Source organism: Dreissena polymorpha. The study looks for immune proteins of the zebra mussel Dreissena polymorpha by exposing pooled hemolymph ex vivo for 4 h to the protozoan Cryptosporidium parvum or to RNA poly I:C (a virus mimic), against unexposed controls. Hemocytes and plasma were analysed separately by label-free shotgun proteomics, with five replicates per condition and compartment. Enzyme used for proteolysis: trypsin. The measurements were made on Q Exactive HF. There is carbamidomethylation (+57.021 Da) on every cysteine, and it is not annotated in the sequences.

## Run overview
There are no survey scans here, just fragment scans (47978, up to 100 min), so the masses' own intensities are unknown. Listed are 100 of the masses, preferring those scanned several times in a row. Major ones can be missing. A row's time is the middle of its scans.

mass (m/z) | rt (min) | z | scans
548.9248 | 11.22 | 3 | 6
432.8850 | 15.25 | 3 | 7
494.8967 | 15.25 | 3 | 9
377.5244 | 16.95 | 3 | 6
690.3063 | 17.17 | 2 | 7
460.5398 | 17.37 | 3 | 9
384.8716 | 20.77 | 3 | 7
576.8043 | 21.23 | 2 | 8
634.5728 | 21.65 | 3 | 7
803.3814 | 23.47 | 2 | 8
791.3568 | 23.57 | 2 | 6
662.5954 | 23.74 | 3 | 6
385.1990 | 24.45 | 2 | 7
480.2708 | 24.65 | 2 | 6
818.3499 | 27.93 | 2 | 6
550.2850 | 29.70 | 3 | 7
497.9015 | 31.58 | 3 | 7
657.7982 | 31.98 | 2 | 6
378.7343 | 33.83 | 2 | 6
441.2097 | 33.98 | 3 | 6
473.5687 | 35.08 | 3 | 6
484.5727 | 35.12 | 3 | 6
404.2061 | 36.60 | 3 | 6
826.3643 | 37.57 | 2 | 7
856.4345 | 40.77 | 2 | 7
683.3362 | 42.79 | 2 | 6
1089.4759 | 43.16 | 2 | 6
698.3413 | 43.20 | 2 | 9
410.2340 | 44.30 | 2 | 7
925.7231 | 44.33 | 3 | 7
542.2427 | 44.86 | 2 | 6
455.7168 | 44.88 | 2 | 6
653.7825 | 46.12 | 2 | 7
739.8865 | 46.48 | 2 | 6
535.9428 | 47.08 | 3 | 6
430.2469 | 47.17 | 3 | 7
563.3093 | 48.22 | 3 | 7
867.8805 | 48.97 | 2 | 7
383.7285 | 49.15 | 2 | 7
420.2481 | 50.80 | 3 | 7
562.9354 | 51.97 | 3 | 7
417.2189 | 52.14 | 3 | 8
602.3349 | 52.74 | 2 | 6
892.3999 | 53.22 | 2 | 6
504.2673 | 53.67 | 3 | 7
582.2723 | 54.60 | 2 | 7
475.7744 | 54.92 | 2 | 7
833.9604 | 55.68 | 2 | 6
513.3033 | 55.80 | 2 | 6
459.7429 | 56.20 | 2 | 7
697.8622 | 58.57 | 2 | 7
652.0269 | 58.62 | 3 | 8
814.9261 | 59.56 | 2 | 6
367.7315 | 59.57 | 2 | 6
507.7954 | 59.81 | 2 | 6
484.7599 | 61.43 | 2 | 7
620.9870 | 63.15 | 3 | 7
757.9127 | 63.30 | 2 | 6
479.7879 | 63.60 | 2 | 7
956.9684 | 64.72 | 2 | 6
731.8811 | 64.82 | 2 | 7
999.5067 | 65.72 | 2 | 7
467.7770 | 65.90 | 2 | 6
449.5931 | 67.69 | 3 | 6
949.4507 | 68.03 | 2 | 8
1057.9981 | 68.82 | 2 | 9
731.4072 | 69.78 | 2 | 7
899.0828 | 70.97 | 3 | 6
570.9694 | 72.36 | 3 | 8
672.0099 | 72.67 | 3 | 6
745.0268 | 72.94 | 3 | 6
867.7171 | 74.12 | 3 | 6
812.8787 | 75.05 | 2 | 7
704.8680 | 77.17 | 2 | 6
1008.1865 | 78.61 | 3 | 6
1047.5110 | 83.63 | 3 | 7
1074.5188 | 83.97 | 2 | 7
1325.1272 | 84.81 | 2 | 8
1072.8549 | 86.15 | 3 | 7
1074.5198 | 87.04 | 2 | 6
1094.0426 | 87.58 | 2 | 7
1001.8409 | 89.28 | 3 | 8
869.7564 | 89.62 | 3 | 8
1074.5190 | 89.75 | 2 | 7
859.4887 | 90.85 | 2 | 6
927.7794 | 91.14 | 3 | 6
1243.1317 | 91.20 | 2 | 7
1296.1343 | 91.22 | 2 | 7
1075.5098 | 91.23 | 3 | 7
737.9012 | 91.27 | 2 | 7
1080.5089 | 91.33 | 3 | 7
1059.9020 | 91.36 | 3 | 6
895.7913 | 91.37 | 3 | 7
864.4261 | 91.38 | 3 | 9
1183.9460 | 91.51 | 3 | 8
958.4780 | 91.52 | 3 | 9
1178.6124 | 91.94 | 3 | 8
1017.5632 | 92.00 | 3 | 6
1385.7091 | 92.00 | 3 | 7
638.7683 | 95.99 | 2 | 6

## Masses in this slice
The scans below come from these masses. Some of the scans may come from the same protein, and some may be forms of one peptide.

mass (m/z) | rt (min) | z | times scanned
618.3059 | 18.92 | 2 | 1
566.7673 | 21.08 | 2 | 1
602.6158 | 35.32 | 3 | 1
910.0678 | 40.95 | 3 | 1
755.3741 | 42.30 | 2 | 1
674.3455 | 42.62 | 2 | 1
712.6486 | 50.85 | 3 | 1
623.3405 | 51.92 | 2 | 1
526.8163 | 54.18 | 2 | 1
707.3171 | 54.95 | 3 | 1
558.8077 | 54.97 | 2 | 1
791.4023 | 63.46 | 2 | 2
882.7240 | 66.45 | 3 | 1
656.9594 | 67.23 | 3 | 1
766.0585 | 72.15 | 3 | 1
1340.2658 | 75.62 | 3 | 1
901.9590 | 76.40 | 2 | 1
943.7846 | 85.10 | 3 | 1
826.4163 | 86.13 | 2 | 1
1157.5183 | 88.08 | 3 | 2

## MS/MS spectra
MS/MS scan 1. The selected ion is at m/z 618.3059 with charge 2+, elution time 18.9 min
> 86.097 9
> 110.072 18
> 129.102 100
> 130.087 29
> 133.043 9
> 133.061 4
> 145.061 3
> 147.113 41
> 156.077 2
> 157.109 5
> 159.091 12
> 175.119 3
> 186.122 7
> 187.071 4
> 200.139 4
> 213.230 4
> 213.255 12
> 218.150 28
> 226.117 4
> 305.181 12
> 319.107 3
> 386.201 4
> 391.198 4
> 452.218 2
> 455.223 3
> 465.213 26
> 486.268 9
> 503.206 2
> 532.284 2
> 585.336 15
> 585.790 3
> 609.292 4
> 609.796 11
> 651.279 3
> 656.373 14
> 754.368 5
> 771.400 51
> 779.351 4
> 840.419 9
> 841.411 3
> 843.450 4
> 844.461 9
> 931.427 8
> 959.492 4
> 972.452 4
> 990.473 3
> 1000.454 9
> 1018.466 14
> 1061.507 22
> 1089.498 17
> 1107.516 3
Fragment ions: y1 +K at 147.11 | y2 +A at 218.15 | y3 +S at 305.18 | y4 +C at 465.21 | y6 +AD at 651.28 | b4 at 486.27 | b5 +V at 585.34 | b6 +A at 656.37 | b7 +D at 771.40 | b7²⁺ at 386.20 | b8 +C at 931.43 | b9 +S at 1018.47 | b10 +A at 1089.50 | y1-H2O at 129.10 | y1-NH3 at 130.09 | y2-H2O at 200.14 | b7-NH3 at 754.37 | b9-H2O at 1000.45 | a9 at 990.47 | a10 at 1061.51 | parent-NH3²⁺ at 609.80 | internal AD at 187.07 | internal CSA at 319.11 | imm L/I at 86.10 | imm C(cam) at 133.04
Match: RLSEVADCSAK
Probability correct: 99%

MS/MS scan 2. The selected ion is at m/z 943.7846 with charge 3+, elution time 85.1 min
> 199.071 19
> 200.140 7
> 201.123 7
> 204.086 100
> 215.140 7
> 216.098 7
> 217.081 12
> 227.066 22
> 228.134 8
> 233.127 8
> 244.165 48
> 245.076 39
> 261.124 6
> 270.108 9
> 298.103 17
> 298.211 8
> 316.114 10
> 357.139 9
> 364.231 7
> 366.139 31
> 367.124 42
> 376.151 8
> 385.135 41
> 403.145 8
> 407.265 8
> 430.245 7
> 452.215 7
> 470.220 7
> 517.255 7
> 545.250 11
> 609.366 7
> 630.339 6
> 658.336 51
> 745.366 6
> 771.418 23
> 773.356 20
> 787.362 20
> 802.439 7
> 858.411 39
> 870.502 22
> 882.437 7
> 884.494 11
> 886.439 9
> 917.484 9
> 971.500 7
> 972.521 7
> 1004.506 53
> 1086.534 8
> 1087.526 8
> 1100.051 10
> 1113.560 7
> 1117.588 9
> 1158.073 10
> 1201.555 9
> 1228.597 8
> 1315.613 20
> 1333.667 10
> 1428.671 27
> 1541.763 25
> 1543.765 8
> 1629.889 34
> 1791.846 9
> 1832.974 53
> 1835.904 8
Fragment ions: y2 +PK at 244.17 | y3 +W at 430.25 | y5 +NN at 658.34 | y6 +E at 787.36 | y7 +A at 858.41 | y8 +L at 971.50 | y9 +D at 1086.53 | y10 +D at 1201.56 | y11 +N at 1315.61 | y12 +L at 1428.67 | y13 +I at 1541.76 | y18²⁺ at 1100.05 | b2 +ED at 245.08 | b3 +A at 316.11 | b4 +S at 403.15 | b2-H2O at 227.07 | b3-H2O at 298.10 | b4-H2O at 385.14 | a2 at 217.08 | internal DPY at 376.15 | internal PYFH at 545.25 | internal PYFHLI at 771.42
Match: EDASIDPYFHLILNDDLAENNWPK
Probability correct: 99%

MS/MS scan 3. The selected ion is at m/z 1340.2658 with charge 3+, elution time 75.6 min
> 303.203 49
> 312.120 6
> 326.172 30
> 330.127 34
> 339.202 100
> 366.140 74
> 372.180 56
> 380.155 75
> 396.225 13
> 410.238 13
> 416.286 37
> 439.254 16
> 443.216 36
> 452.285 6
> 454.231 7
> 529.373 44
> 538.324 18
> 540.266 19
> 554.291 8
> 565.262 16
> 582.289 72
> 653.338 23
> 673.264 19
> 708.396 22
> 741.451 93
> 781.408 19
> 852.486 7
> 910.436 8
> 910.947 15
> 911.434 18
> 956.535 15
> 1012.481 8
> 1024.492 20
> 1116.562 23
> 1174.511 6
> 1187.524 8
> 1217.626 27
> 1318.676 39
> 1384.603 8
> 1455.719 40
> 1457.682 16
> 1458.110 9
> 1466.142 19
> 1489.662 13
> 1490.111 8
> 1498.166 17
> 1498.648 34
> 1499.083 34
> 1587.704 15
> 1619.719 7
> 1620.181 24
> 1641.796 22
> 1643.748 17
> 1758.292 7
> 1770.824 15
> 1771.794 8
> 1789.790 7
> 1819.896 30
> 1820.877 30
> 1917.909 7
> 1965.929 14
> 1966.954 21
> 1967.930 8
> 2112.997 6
Fragment ions: no ion series assigned
Match: no peptide assigned

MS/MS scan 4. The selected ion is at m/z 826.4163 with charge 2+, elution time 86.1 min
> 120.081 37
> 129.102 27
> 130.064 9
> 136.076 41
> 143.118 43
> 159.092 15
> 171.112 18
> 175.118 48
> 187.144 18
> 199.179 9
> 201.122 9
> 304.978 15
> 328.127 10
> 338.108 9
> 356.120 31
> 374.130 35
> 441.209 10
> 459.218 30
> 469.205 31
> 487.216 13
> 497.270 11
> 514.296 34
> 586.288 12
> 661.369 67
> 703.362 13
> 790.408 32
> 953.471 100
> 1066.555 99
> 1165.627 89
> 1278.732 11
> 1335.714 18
Fragment ions: y1 +R at 175.12 | y4 +PLE at 514.30 | y5 +F at 661.37 | y6 +E at 790.41 | y7 +Y at 953.47 | y8 +L at 1066.56 | y9 +V at 1165.63 | y10 +I at 1278.73 | y11 +G at 1335.71 | b5 at 374.13 | b6 +I at 487.22 | b7 +V at 586.29 | y4-NH3 at 497.27 | y12-NH3²⁺ at 703.36 | b5-H2O at 356.12 | b6-H2O at 469.21 | a6 at 459.22 | internal GI-CO at 143.12 | internal GI at 171.11 | imm F at 120.08 | imm Y at 136.08
Match: N[Deamidated]GGSGIVLYEFPLER
Probability correct: 98%

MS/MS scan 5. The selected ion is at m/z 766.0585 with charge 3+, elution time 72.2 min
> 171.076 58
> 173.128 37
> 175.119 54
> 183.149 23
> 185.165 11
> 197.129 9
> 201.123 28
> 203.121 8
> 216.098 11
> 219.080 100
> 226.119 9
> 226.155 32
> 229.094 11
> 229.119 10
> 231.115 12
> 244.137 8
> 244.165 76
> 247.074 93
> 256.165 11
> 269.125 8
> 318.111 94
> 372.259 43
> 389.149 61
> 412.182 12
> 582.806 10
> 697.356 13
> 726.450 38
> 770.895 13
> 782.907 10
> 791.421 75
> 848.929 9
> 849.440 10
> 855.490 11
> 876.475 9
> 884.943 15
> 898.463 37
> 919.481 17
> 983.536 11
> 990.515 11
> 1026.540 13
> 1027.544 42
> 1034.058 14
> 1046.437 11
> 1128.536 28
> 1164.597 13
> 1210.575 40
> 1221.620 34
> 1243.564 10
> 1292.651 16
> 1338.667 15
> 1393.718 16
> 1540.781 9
Fragment ions: y1 +R at 175.12 | y6 at 726.45 | y7 +E at 855.49 | y9 +GD at 1027.54 | y10 +H at 1164.60 | y10²⁺ at 582.81 | y11 +G at 1221.62 | y12 +A at 1292.65 | y13 +T at 1393.72 | y13²⁺ at 697.36 | y14 +F at 1540.78 | y14²⁺ at 770.90 | y16²⁺ +DL at 884.94 | b2 +VT at 201.12 | b4-NH3 at 412.18 | a2 at 173.13
Match: VTNNVDLFTAGHGDEPILIDR
Probability correct: 99%

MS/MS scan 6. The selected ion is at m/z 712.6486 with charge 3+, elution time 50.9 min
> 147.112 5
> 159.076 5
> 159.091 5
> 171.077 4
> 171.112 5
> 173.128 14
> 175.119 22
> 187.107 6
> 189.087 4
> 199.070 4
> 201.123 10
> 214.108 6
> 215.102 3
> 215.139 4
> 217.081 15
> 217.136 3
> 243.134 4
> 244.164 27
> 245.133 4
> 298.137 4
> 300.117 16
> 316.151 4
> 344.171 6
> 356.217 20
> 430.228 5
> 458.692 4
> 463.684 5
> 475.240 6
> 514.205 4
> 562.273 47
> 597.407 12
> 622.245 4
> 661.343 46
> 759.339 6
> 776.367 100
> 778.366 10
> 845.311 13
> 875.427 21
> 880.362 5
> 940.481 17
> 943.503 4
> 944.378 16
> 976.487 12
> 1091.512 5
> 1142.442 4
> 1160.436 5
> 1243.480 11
Fragment ions: y1 +R at 175.12 | y3 +NW at 475.24 | y4 +S at 562.27 | y5 +V at 661.34 | y6 +D at 776.37 | y7 +V at 875.43 | y8 +T at 976.49 | y9 +D at 1091.51 | b2 +GT at 159.08 | b8 at 845.31 | b9 +V at 944.38 | b11 +TD at 1160.44 | y2-NH3 at 344.17 | y6-NH3 at 759.34 | b9-H2O²⁺ at 463.68 | b10-H2O²⁺ at 514.21 | b11-H2O at 1142.44 | b12-H2O at 1243.48 | b12-H2O²⁺ at 622.25 | internal VT-CO at 173.13 | internal VS at 187.11 | internal SE-CO at 189.09 | internal SE-H2O at 199.07 | internal VT at 201.12 | internal VD at 215.10 | internal SE at 217.08 | internal SEV-H2O at 298.14 | internal SEV at 316.15 | imm W at 159.09
Match: GTM[Oxidation]GEHSEVTDTVDVSNWR
Probability correct: 99%

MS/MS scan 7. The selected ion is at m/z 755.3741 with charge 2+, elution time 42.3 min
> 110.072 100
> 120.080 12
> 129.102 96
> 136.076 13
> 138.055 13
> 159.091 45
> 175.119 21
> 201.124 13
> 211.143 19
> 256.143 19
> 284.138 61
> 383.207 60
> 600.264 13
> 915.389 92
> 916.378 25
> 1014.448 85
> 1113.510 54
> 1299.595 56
Fragment ions: y1 +R at 175.12 | y4 +QHC at 600.26 | y7 +SNN at 915.39 | y8 +V at 1014.45 | y9 +V at 1113.51 | y10 +W at 1299.60 | b2 +IP at 211.14 | internal PW-CO at 256.14 | internal PW at 284.14 | internal PWV at 383.21 | imm H at 110.07 | imm W at 159.09
Match: IPWVVSNNQHCR
Probability correct: 99%

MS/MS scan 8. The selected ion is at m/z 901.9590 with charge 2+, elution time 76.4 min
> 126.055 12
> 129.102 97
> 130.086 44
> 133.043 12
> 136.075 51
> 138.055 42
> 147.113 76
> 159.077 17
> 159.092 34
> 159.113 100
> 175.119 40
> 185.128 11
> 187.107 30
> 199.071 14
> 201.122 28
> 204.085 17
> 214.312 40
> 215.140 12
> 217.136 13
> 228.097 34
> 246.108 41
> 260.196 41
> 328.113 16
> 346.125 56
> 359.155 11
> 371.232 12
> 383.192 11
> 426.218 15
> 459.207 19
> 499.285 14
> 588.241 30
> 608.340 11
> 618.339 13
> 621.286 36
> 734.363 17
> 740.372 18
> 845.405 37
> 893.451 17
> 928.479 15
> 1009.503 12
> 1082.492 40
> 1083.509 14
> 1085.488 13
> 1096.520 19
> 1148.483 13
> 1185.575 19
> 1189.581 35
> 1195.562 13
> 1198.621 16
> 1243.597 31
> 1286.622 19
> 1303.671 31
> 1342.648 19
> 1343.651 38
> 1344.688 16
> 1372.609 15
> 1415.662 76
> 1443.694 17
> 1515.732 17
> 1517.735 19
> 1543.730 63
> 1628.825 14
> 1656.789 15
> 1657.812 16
Fragment ions: y1 +K at 147.11 | y2 +L at 260.20 | y5 +TEQ at 618.34 | y10²⁺ at 608.34 | y11 +E at 1344.69 | b3 +[Acetyl]-SSE at 346.13 | b4 +L at 459.21 | b5 +E at 588.24 | b8 +ALR at 928.48 | b10 +QE at 1185.58 | b11 +T at 1286.62 | b12 +E at 1415.66 | b13 +Q at 1543.73 | b14 +L at 1656.79 | y1-H2O at 129.10 | y1-NH3 at 130.09 | y3-NH3 at 371.23 | y4-H2O at 499.29 | y10-NH3 at 1198.62 | b2-H2O at 199.07 | b3-H2O at 328.11 | a13 at 1515.73 | parent-NH3²⁺ at 893.45 | internal QET at 359.16
Match: [Acetyl]-SSELEALRQETEQLK
Probability correct: 99%

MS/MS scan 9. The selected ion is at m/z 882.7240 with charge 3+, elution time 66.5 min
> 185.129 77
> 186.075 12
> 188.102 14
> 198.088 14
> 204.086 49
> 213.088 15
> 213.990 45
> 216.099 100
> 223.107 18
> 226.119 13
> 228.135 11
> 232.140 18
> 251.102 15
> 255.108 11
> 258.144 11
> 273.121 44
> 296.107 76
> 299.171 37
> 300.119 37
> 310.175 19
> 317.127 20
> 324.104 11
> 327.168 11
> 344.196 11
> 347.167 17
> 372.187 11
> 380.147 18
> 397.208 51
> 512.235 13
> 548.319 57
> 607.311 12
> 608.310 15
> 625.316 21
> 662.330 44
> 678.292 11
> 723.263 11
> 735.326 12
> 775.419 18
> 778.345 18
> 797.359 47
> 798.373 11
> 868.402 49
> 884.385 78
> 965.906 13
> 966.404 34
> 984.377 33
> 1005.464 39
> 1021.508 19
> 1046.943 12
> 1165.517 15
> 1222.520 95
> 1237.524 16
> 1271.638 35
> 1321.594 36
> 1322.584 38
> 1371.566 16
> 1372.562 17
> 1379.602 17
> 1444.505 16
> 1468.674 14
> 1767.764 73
Fragment ions: y2 +YK at 310.18 | y3 +S at 397.21 | y4 +D at 512.24 | y5 +L at 625.32 | y7 +GD at 797.36 | y8 +A at 868.40 | y9 +H at 1005.46 | y11 +GC at 1222.52 | y12 +V at 1321.59 | y13 +F at 1468.67 | y14²⁺ +S at 778.35 | y16 +PD at 1767.76 | y16²⁺ at 884.39 | y17²⁺ +Y at 965.91 | b2 +AI at 185.13 | b3 +N at 299.17 | y5-H2O at 607.31 | internal NT-CO at 188.10 | internal NT-H2O at 198.09 | internal PD at 213.09 | internal NT at 216.10 | internal SY-CO at 223.11 | internal IN at 228.14 | internal SY at 251.10 | internal NTG-H2O at 255.11 | internal TGV at 258.14 | internal NTG at 273.12 | internal PDS at 300.12 | internal GVC at 317.13 | internal NTGV at 372.19
Match: AINTGVCYPDSFVGCHAGDLDSYK
Probability correct: 99%

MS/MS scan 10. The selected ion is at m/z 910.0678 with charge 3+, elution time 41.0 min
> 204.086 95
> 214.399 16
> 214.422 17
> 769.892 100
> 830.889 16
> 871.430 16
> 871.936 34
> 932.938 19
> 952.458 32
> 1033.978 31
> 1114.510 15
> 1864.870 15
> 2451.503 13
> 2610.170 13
Fragment ions: no ion series assigned
Match: unknown

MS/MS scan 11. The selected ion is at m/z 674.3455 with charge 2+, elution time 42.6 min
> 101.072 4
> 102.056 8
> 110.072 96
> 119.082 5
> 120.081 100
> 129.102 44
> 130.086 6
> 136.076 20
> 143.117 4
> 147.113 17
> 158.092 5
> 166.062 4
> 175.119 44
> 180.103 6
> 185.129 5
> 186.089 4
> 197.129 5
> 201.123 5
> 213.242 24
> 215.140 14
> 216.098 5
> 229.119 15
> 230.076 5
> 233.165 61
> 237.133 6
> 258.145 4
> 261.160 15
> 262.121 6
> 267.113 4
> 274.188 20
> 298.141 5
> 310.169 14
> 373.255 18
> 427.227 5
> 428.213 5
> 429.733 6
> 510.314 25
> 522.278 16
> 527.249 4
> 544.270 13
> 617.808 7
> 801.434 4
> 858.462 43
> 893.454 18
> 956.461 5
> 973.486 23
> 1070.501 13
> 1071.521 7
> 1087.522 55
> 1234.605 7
Fragment ions: y1 +R at 175.12 | y2 +V at 274.19 | y3 +V at 373.26 | y4 +H at 510.31 | y6 +QY at 801.43 | y7 +G at 858.46 | y7²⁺ at 429.73 | y8 +D at 973.49 | y9 +N at 1087.52 | y9²⁺ at 544.27 | y10 +F at 1234.61 | y10²⁺ at 617.81 | b2 +LF at 261.16 | y1-NH3 at 158.09 | y8-NH3 at 956.46 | y9-NH3 at 1070.50 | a2 at 233.17 | internal GQ at 186.09 | internal ND at 230.08 | internal HV at 237.13 | internal FN at 262.12 | imm Q at 101.07 | imm H at 110.07 | imm F at 120.08 | imm Y at 136.08
Match: LFNDGQYHVVR
Probability correct: 99%

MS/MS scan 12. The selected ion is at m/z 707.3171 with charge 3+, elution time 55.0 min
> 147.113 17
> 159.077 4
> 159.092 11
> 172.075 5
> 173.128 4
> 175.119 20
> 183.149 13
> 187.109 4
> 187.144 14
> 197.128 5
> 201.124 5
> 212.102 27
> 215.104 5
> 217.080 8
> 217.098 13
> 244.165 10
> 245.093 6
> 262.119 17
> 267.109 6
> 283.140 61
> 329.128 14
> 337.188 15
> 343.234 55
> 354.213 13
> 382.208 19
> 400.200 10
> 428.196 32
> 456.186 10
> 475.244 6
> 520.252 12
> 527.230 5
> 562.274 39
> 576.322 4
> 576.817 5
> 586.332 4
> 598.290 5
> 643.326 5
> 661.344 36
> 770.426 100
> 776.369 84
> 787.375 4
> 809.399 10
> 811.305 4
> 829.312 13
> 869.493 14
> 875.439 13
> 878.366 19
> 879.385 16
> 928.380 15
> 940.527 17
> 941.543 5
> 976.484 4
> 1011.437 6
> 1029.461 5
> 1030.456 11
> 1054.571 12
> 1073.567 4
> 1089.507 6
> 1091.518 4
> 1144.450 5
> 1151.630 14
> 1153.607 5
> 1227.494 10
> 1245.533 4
Against scan 6, the neutral mass is about 15.99 Da lighter. Recurring here: that scan's y1, y3, y4, y5, y6, y7, y8 and y9. Shifted by that mass: that scan's b8 to 829.31, b9 to 928.38, b11 to 1144.45.
Fragment ions: y1 +R at 175.12 | y3 +NW at 475.24 | y4 +S at 562.27 | y5 +V at 661.34 | y6 +D at 776.37 | y7 +V at 875.44 | y8 +T at 976.48 | y9 +D at 1091.52 | b2 +GT at 159.08 | b8 at 829.31 | b9 +V at 928.38 | b11 +TD at 1144.45 | y5-H2O at 643.33 | b4-H2O at 329.13 | b8-H2O at 811.31 | b12-H2O at 1227.49 | a3 at 262.12 | imm W at 159.09
Match: GTMGEHSEVTDTVDVSNWR
Probability correct: 99%

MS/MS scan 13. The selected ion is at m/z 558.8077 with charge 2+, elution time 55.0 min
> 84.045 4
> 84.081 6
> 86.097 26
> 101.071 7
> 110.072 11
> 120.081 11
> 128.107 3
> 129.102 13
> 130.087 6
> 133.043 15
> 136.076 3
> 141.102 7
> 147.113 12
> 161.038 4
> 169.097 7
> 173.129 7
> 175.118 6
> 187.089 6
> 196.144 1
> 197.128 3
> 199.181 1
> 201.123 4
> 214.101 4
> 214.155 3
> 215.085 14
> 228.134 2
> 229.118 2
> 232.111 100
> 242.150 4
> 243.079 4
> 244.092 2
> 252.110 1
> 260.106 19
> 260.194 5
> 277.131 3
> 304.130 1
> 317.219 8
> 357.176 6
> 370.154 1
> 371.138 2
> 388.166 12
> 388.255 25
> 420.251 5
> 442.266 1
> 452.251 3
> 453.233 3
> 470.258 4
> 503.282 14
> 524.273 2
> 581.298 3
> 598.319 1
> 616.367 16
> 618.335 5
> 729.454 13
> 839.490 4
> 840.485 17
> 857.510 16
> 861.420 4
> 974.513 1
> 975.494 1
Fragment ions: y1 +K at 147.11 | y5 at 616.37 | y6 +L at 729.45 | y7 +Q at 857.51 | b2 +QM at 260.11 | b3 +Q at 388.17 | y1-H2O at 129.10 | y1-NH3 at 130.09 | y7-NH3 at 840.49 | y7-H2O²⁺ at 420.25 | b2-NH3 at 243.08 | b3-H2O at 370.15 | b3-NH3 at 371.14 | a1 at 101.07 | a2 at 232.11 | internal QL-CO at 214.16 | internal LN at 228.13 | internal QL at 242.15 | internal NILE at 470.26 | imm E-H2O at 84.05 | imm K-NH3 at 84.08 | imm L/I at 86.10
Match: QMQLNILEK
Probability correct: 70%

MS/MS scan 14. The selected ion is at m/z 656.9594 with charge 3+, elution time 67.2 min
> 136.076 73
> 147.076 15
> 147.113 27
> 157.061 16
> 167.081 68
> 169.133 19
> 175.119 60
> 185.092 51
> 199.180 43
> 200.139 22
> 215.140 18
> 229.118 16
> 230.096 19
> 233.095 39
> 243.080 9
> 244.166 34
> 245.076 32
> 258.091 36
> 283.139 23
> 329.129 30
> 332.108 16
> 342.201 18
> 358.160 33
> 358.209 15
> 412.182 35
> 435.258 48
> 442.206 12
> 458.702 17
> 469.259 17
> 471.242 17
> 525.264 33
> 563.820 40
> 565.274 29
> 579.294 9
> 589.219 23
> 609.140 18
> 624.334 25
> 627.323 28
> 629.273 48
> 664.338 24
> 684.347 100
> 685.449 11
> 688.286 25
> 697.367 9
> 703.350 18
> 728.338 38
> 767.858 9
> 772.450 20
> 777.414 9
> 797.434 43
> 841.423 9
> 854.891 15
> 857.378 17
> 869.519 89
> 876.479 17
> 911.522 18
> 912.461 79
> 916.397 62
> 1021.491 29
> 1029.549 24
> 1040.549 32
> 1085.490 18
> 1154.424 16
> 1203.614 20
Fragment ions: y1 +R at 175.12 | y3 +FF at 469.26 | y5 +GT at 627.32 | y6 +G at 684.35 | y7 +L at 797.43 | y8 +D at 912.46 | y9 +K at 1040.55 | y10 +Y at 1203.61 | y13²⁺ +SDE at 767.86 | y15²⁺ +SS at 854.89 | b2-H2O at 243.08 | b10-H2O at 1154.42 | a2 at 233.10 | internal SDE at 332.11 | imm Y at 136.08
Match: EMSSSDEYKDLGGTFFR
Probability correct: 99%

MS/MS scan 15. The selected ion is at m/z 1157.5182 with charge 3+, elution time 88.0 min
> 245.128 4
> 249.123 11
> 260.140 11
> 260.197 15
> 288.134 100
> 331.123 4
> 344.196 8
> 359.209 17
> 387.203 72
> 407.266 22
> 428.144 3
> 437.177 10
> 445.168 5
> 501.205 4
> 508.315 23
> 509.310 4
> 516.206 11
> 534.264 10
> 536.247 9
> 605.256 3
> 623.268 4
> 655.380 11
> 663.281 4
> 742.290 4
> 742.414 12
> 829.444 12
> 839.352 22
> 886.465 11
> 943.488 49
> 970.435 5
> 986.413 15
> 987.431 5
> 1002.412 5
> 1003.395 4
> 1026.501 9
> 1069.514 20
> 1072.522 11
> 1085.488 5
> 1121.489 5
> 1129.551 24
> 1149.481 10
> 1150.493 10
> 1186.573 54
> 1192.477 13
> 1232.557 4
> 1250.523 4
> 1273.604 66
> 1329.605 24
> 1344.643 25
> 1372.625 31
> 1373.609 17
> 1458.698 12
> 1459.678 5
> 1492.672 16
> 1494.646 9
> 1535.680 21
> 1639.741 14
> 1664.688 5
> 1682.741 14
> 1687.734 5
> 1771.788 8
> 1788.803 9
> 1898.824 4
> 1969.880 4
Fragment ions: y25²⁺ at 1492.67
Match: TATNVTAQQDACEEFGCRCEPGVSTRLPCR
Probability correct: 15%
Competing matches: ALELYKTFCFPCLKPCDTLCN[Deamidated]ETCTAEK, 10%; ALELYKTFCFPCLKPCDTLCNETCTAEK via the M+1 peak, 5%

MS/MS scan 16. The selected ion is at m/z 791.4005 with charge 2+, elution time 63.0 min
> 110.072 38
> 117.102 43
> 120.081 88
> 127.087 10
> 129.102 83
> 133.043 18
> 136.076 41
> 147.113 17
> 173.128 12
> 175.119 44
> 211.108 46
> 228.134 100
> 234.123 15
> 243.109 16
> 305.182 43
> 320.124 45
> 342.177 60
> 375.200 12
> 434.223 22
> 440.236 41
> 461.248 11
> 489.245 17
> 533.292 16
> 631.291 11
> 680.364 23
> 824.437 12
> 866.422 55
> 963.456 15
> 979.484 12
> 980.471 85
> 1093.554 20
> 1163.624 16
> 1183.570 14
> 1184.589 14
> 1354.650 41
Fragment ions: y1 +K at 147.11 | y3 +SA at 305.18 | y4 +E at 434.22 | y5 +V at 533.29 | y6 +F at 680.36 | y8 +GE at 866.42 | y9 +N at 980.47 | y10 +I at 1093.55 | y12 +NF at 1354.65 | b2 +VQ at 228.13 | b3 +N at 342.18 | b4 +F at 489.25 | y1-H2O at 129.10 | b2-NH3 at 211.11 | a4 at 461.25 | internal QN at 243.11 | internal NFI at 375.20 | imm F at 120.08
Match: VQNFINGEFVESAK
Probability correct: 99%

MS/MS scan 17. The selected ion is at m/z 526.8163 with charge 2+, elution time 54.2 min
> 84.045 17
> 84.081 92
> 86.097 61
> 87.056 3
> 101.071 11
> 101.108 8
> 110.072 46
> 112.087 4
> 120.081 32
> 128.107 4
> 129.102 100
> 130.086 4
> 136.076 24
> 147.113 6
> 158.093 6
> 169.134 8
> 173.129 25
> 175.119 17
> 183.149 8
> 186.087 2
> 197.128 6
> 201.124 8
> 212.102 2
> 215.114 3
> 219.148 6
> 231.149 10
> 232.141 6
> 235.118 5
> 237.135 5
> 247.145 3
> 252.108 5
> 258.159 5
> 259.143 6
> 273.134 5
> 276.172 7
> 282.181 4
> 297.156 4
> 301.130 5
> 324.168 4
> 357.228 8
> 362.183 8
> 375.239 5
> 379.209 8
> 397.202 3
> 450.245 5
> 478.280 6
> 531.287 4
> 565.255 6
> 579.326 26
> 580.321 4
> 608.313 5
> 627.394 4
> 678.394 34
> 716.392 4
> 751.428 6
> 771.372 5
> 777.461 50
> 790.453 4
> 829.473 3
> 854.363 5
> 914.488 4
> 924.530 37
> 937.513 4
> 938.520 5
Fragment ions: y1 +K at 147.11 | y4 +ERF at 579.33 | y5 +V at 678.39 | y6 +V at 777.46 | y7 +F at 924.53 | b2 +KF at 276.17 | b3 +V at 375.24 | y1-H2O at 129.10 | y1-NH3 at 130.09 | b2-H2O at 258.16 | b2-NH3 at 259.14 | b3-H2O at 357.23 | a1 at 101.11 | imm E-H2O at 84.05 | imm K-NH3 at 84.08 | imm R-NH3 at 112.09 | imm F at 120.08
Match: KFVVERFK
Probability correct: 60%

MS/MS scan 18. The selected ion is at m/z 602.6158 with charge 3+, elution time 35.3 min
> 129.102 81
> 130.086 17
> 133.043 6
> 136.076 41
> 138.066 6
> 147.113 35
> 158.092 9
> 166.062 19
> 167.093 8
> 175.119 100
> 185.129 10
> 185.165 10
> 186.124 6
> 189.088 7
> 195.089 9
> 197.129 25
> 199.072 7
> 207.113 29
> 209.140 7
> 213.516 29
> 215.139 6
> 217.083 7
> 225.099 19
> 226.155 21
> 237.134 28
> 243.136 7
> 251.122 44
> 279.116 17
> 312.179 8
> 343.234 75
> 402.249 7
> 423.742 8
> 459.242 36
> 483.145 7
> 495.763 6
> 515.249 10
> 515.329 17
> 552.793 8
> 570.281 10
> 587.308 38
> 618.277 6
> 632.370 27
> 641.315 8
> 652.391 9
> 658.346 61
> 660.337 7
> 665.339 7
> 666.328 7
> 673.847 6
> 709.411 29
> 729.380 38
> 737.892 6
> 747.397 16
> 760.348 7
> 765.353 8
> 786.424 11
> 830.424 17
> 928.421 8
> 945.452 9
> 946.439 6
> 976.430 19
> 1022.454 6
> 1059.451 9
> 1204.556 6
Fragment ions: y1 +R at 175.12 | y2 +H at 312.18 | y3 +F at 459.24 | y4 +Q at 587.31 | y5 +A at 658.35 | y6 +A at 729.38 | y7 +T at 830.42 | y8 +D at 945.45 | y11 +GTT at 1204.56 | b2 +MF at 279.12 | b4 +VH at 515.25 | b7 +SGT at 760.35 | b9 +TD at 976.43 | y1-NH3 at 158.09 | y4-NH3 at 570.28 | y5-NH3 at 641.32 | y8-NH3 at 928.42 | b10-H2O at 1059.45 | a2 at 251.12
Match: MFVHSGTTDTAAQFHR
Probability correct: 99%

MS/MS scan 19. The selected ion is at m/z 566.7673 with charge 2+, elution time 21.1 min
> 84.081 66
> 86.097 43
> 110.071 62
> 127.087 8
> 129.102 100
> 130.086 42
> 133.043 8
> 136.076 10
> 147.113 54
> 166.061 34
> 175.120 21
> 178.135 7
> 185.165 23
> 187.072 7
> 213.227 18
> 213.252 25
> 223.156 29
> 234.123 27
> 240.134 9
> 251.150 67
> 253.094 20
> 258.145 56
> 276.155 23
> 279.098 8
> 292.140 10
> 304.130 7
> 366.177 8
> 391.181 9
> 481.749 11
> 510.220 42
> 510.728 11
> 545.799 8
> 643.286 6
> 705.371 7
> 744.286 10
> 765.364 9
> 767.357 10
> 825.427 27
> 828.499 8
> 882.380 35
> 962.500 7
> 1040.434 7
Fragment ions: y1 +K at 147.11 | y2 +E at 276.16 | y3 +D at 391.18 | y6 +YNV at 767.36 | y7 +D at 882.38 | y8²⁺ +H at 510.22 | b2 +LH at 251.15 | b3 +D at 366.18 | b5 +YN at 643.29 | y1-H2O at 129.10 | y1-NH3 at 130.09 | y2-H2O at 258.15 | a2 at 223.16 | internal HD at 253.09 | internal DY at 279.10 | imm K-NH3 at 84.08 | imm L/I at 86.10 | imm H at 110.07 | imm Y at 136.08
Match: LHDYNVDEK
Probability correct: 99%

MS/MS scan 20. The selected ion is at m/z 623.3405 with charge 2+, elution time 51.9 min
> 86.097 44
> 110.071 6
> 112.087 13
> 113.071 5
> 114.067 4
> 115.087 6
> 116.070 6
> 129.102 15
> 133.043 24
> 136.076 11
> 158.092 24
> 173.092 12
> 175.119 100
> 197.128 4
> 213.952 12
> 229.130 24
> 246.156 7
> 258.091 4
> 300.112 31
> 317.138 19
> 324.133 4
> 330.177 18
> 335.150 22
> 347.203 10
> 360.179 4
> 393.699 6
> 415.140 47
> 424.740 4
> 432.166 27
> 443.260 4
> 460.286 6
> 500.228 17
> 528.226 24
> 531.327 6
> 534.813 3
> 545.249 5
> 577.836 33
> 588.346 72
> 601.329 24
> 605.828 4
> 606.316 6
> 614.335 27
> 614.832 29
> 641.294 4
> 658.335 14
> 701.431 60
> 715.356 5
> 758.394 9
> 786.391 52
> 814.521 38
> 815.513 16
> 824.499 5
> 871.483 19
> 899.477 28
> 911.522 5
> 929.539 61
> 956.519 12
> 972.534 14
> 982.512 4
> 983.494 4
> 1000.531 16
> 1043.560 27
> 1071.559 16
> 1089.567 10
Fragment ions: y1 +R at 175.12 | y2 +A at 246.16 | y3 +T at 347.20 | y4 +L at 460.29 | y5 +A at 531.33 | y6 +G at 588.35 | y7 +I at 701.43 | y8 +I at 814.52 | y9 +D at 929.54 | b2 +CR at 317.14 | b3 +D at 432.17 | b4 +I at 545.25 | b5 +I at 658.34 | b6 +G at 715.36 | b7 +A at 786.39 | b7²⁺ at 393.70 | b8 +L at 899.48 | b9 +T at 1000.53 | b10 +A at 1071.56 | y1-NH3 at 158.09 | y2-NH3 at 229.13 | y3-NH3 at 330.18 | y4-NH3 at 443.26 | y10-NH3²⁺ at 534.81 | b2-NH3 at 300.11 | b3-NH3 at 415.14 | b4-NH3 at 528.23 | b9-H2O at 982.51 | b9-NH3 at 983.49 | a1 at 133.04 | a7 at 758.39 | a8 at 871.48 | a9 at 972.53 | a10 at 1043.56 | parent-H2O²⁺ at 614.34 | parent-NH3²⁺ at 614.83 | internal TA at 173.09 | imm L/I at 86.10 | imm R-NH3 at 112.09
Match: CRDIIGALTAR
Probability correct: 99%

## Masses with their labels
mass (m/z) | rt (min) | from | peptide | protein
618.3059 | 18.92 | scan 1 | RLSEVADCSAK | Uncharacterized protein (A0A9D4R0W2)
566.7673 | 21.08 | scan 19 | LHDYNVDEK | alpha-mannosidase (A0A9D4M9P2)
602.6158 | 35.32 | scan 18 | MFVHSGTTDTAAQFHR | alpha-mannosidase (A0A9D4M9P2)
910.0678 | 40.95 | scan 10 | unassigned | -
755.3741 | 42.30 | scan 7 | IPWVVSNNQHCR | Uncharacterized protein (A0A9D4RP99)
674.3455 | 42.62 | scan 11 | LFNDGQYHVVR | Laminin G domain-containing protein (A0A9D4I9K3)
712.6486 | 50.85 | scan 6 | GTM[Oxidation]GEHSEVTDTVDVSNWR | Arginine kinase (A0A9D4KTA2)
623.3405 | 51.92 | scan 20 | CRDIIGALTAR | Uncharacterized protein (A0A9D4RP99)
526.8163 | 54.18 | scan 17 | KFVVERFK (uncertain) | -
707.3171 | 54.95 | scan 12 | GTMGEHSEVTDTVDVSNWR | Arginine kinase (A0A9D4KTA2)
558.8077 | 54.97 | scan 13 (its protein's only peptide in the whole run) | QMQLNILEK (uncertain) | BMERB domain-containing protein (A0A9D4LCG9), if the peptide is right (rests on one peptide)
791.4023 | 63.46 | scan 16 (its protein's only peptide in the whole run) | VQNFINGEFVESAK | 2-aminomuconic semialdehyde dehydrogenase (A0A9D4MT96) (rests on one peptide)
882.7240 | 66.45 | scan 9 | AINTGVCYPDSFVGCHAGDLDSYK | Arginine kinase (A0A9D4KTA2)
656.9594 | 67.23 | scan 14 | EMSSSDEYKDLGGTFFR | Arginine kinase (A0A9D4KTA2)
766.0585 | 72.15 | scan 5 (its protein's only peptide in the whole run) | VTNNVDLFTAGHGDEPILIDR | Uncharacterized protein (A0A9D4BWM5) (rests on one peptide)
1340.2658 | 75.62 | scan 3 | unassigned | -
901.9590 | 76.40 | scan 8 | [Acetyl]-SSELEALRQETEQLK | Guanine nucleotide-binding protein subunit beta (A0A9D4GV91)
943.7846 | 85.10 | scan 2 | EDASIDPYFHLILNDDLAENNWPK | Arginine kinase (A0A9D4KTA2)
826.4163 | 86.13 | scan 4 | N[Deamidated]GGSGIVLYEFPLER | Laminin G domain-containing protein (A0A9D4I9K3)
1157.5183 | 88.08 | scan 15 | TATNVTAQQDACEEFGCRCEPGVSTRLPCR (only a guess) | -

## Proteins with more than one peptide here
- Scans 2, 6, 9, 12 and 14: 4 peptides of Arginine kinase (DPMN_086967, A0A9D4KTA2). These scans cover residues 17-40, 80-103, 187-203 and 354-372 of its 401 residues.
- Scans 4 and 11: 2 peptides of Laminin G domain-containing protein (DPMN_186673, A0A9D4I9K3). These scans cover residues 202-216 and 279-289 of its 505 residues.
- Scans 7 and 20: 2 peptides of Uncharacterized protein (DPMN_039097, A0A9D4RP99). These scans cover residues 83-103 of its 128 residues.
- Scans 18 and 19: 2 peptides of alpha-mannosidase (DPMN_035724, A0A9D4M9P2). These scans cover residues 577-585 and 1148-1163 of its 1342 residues.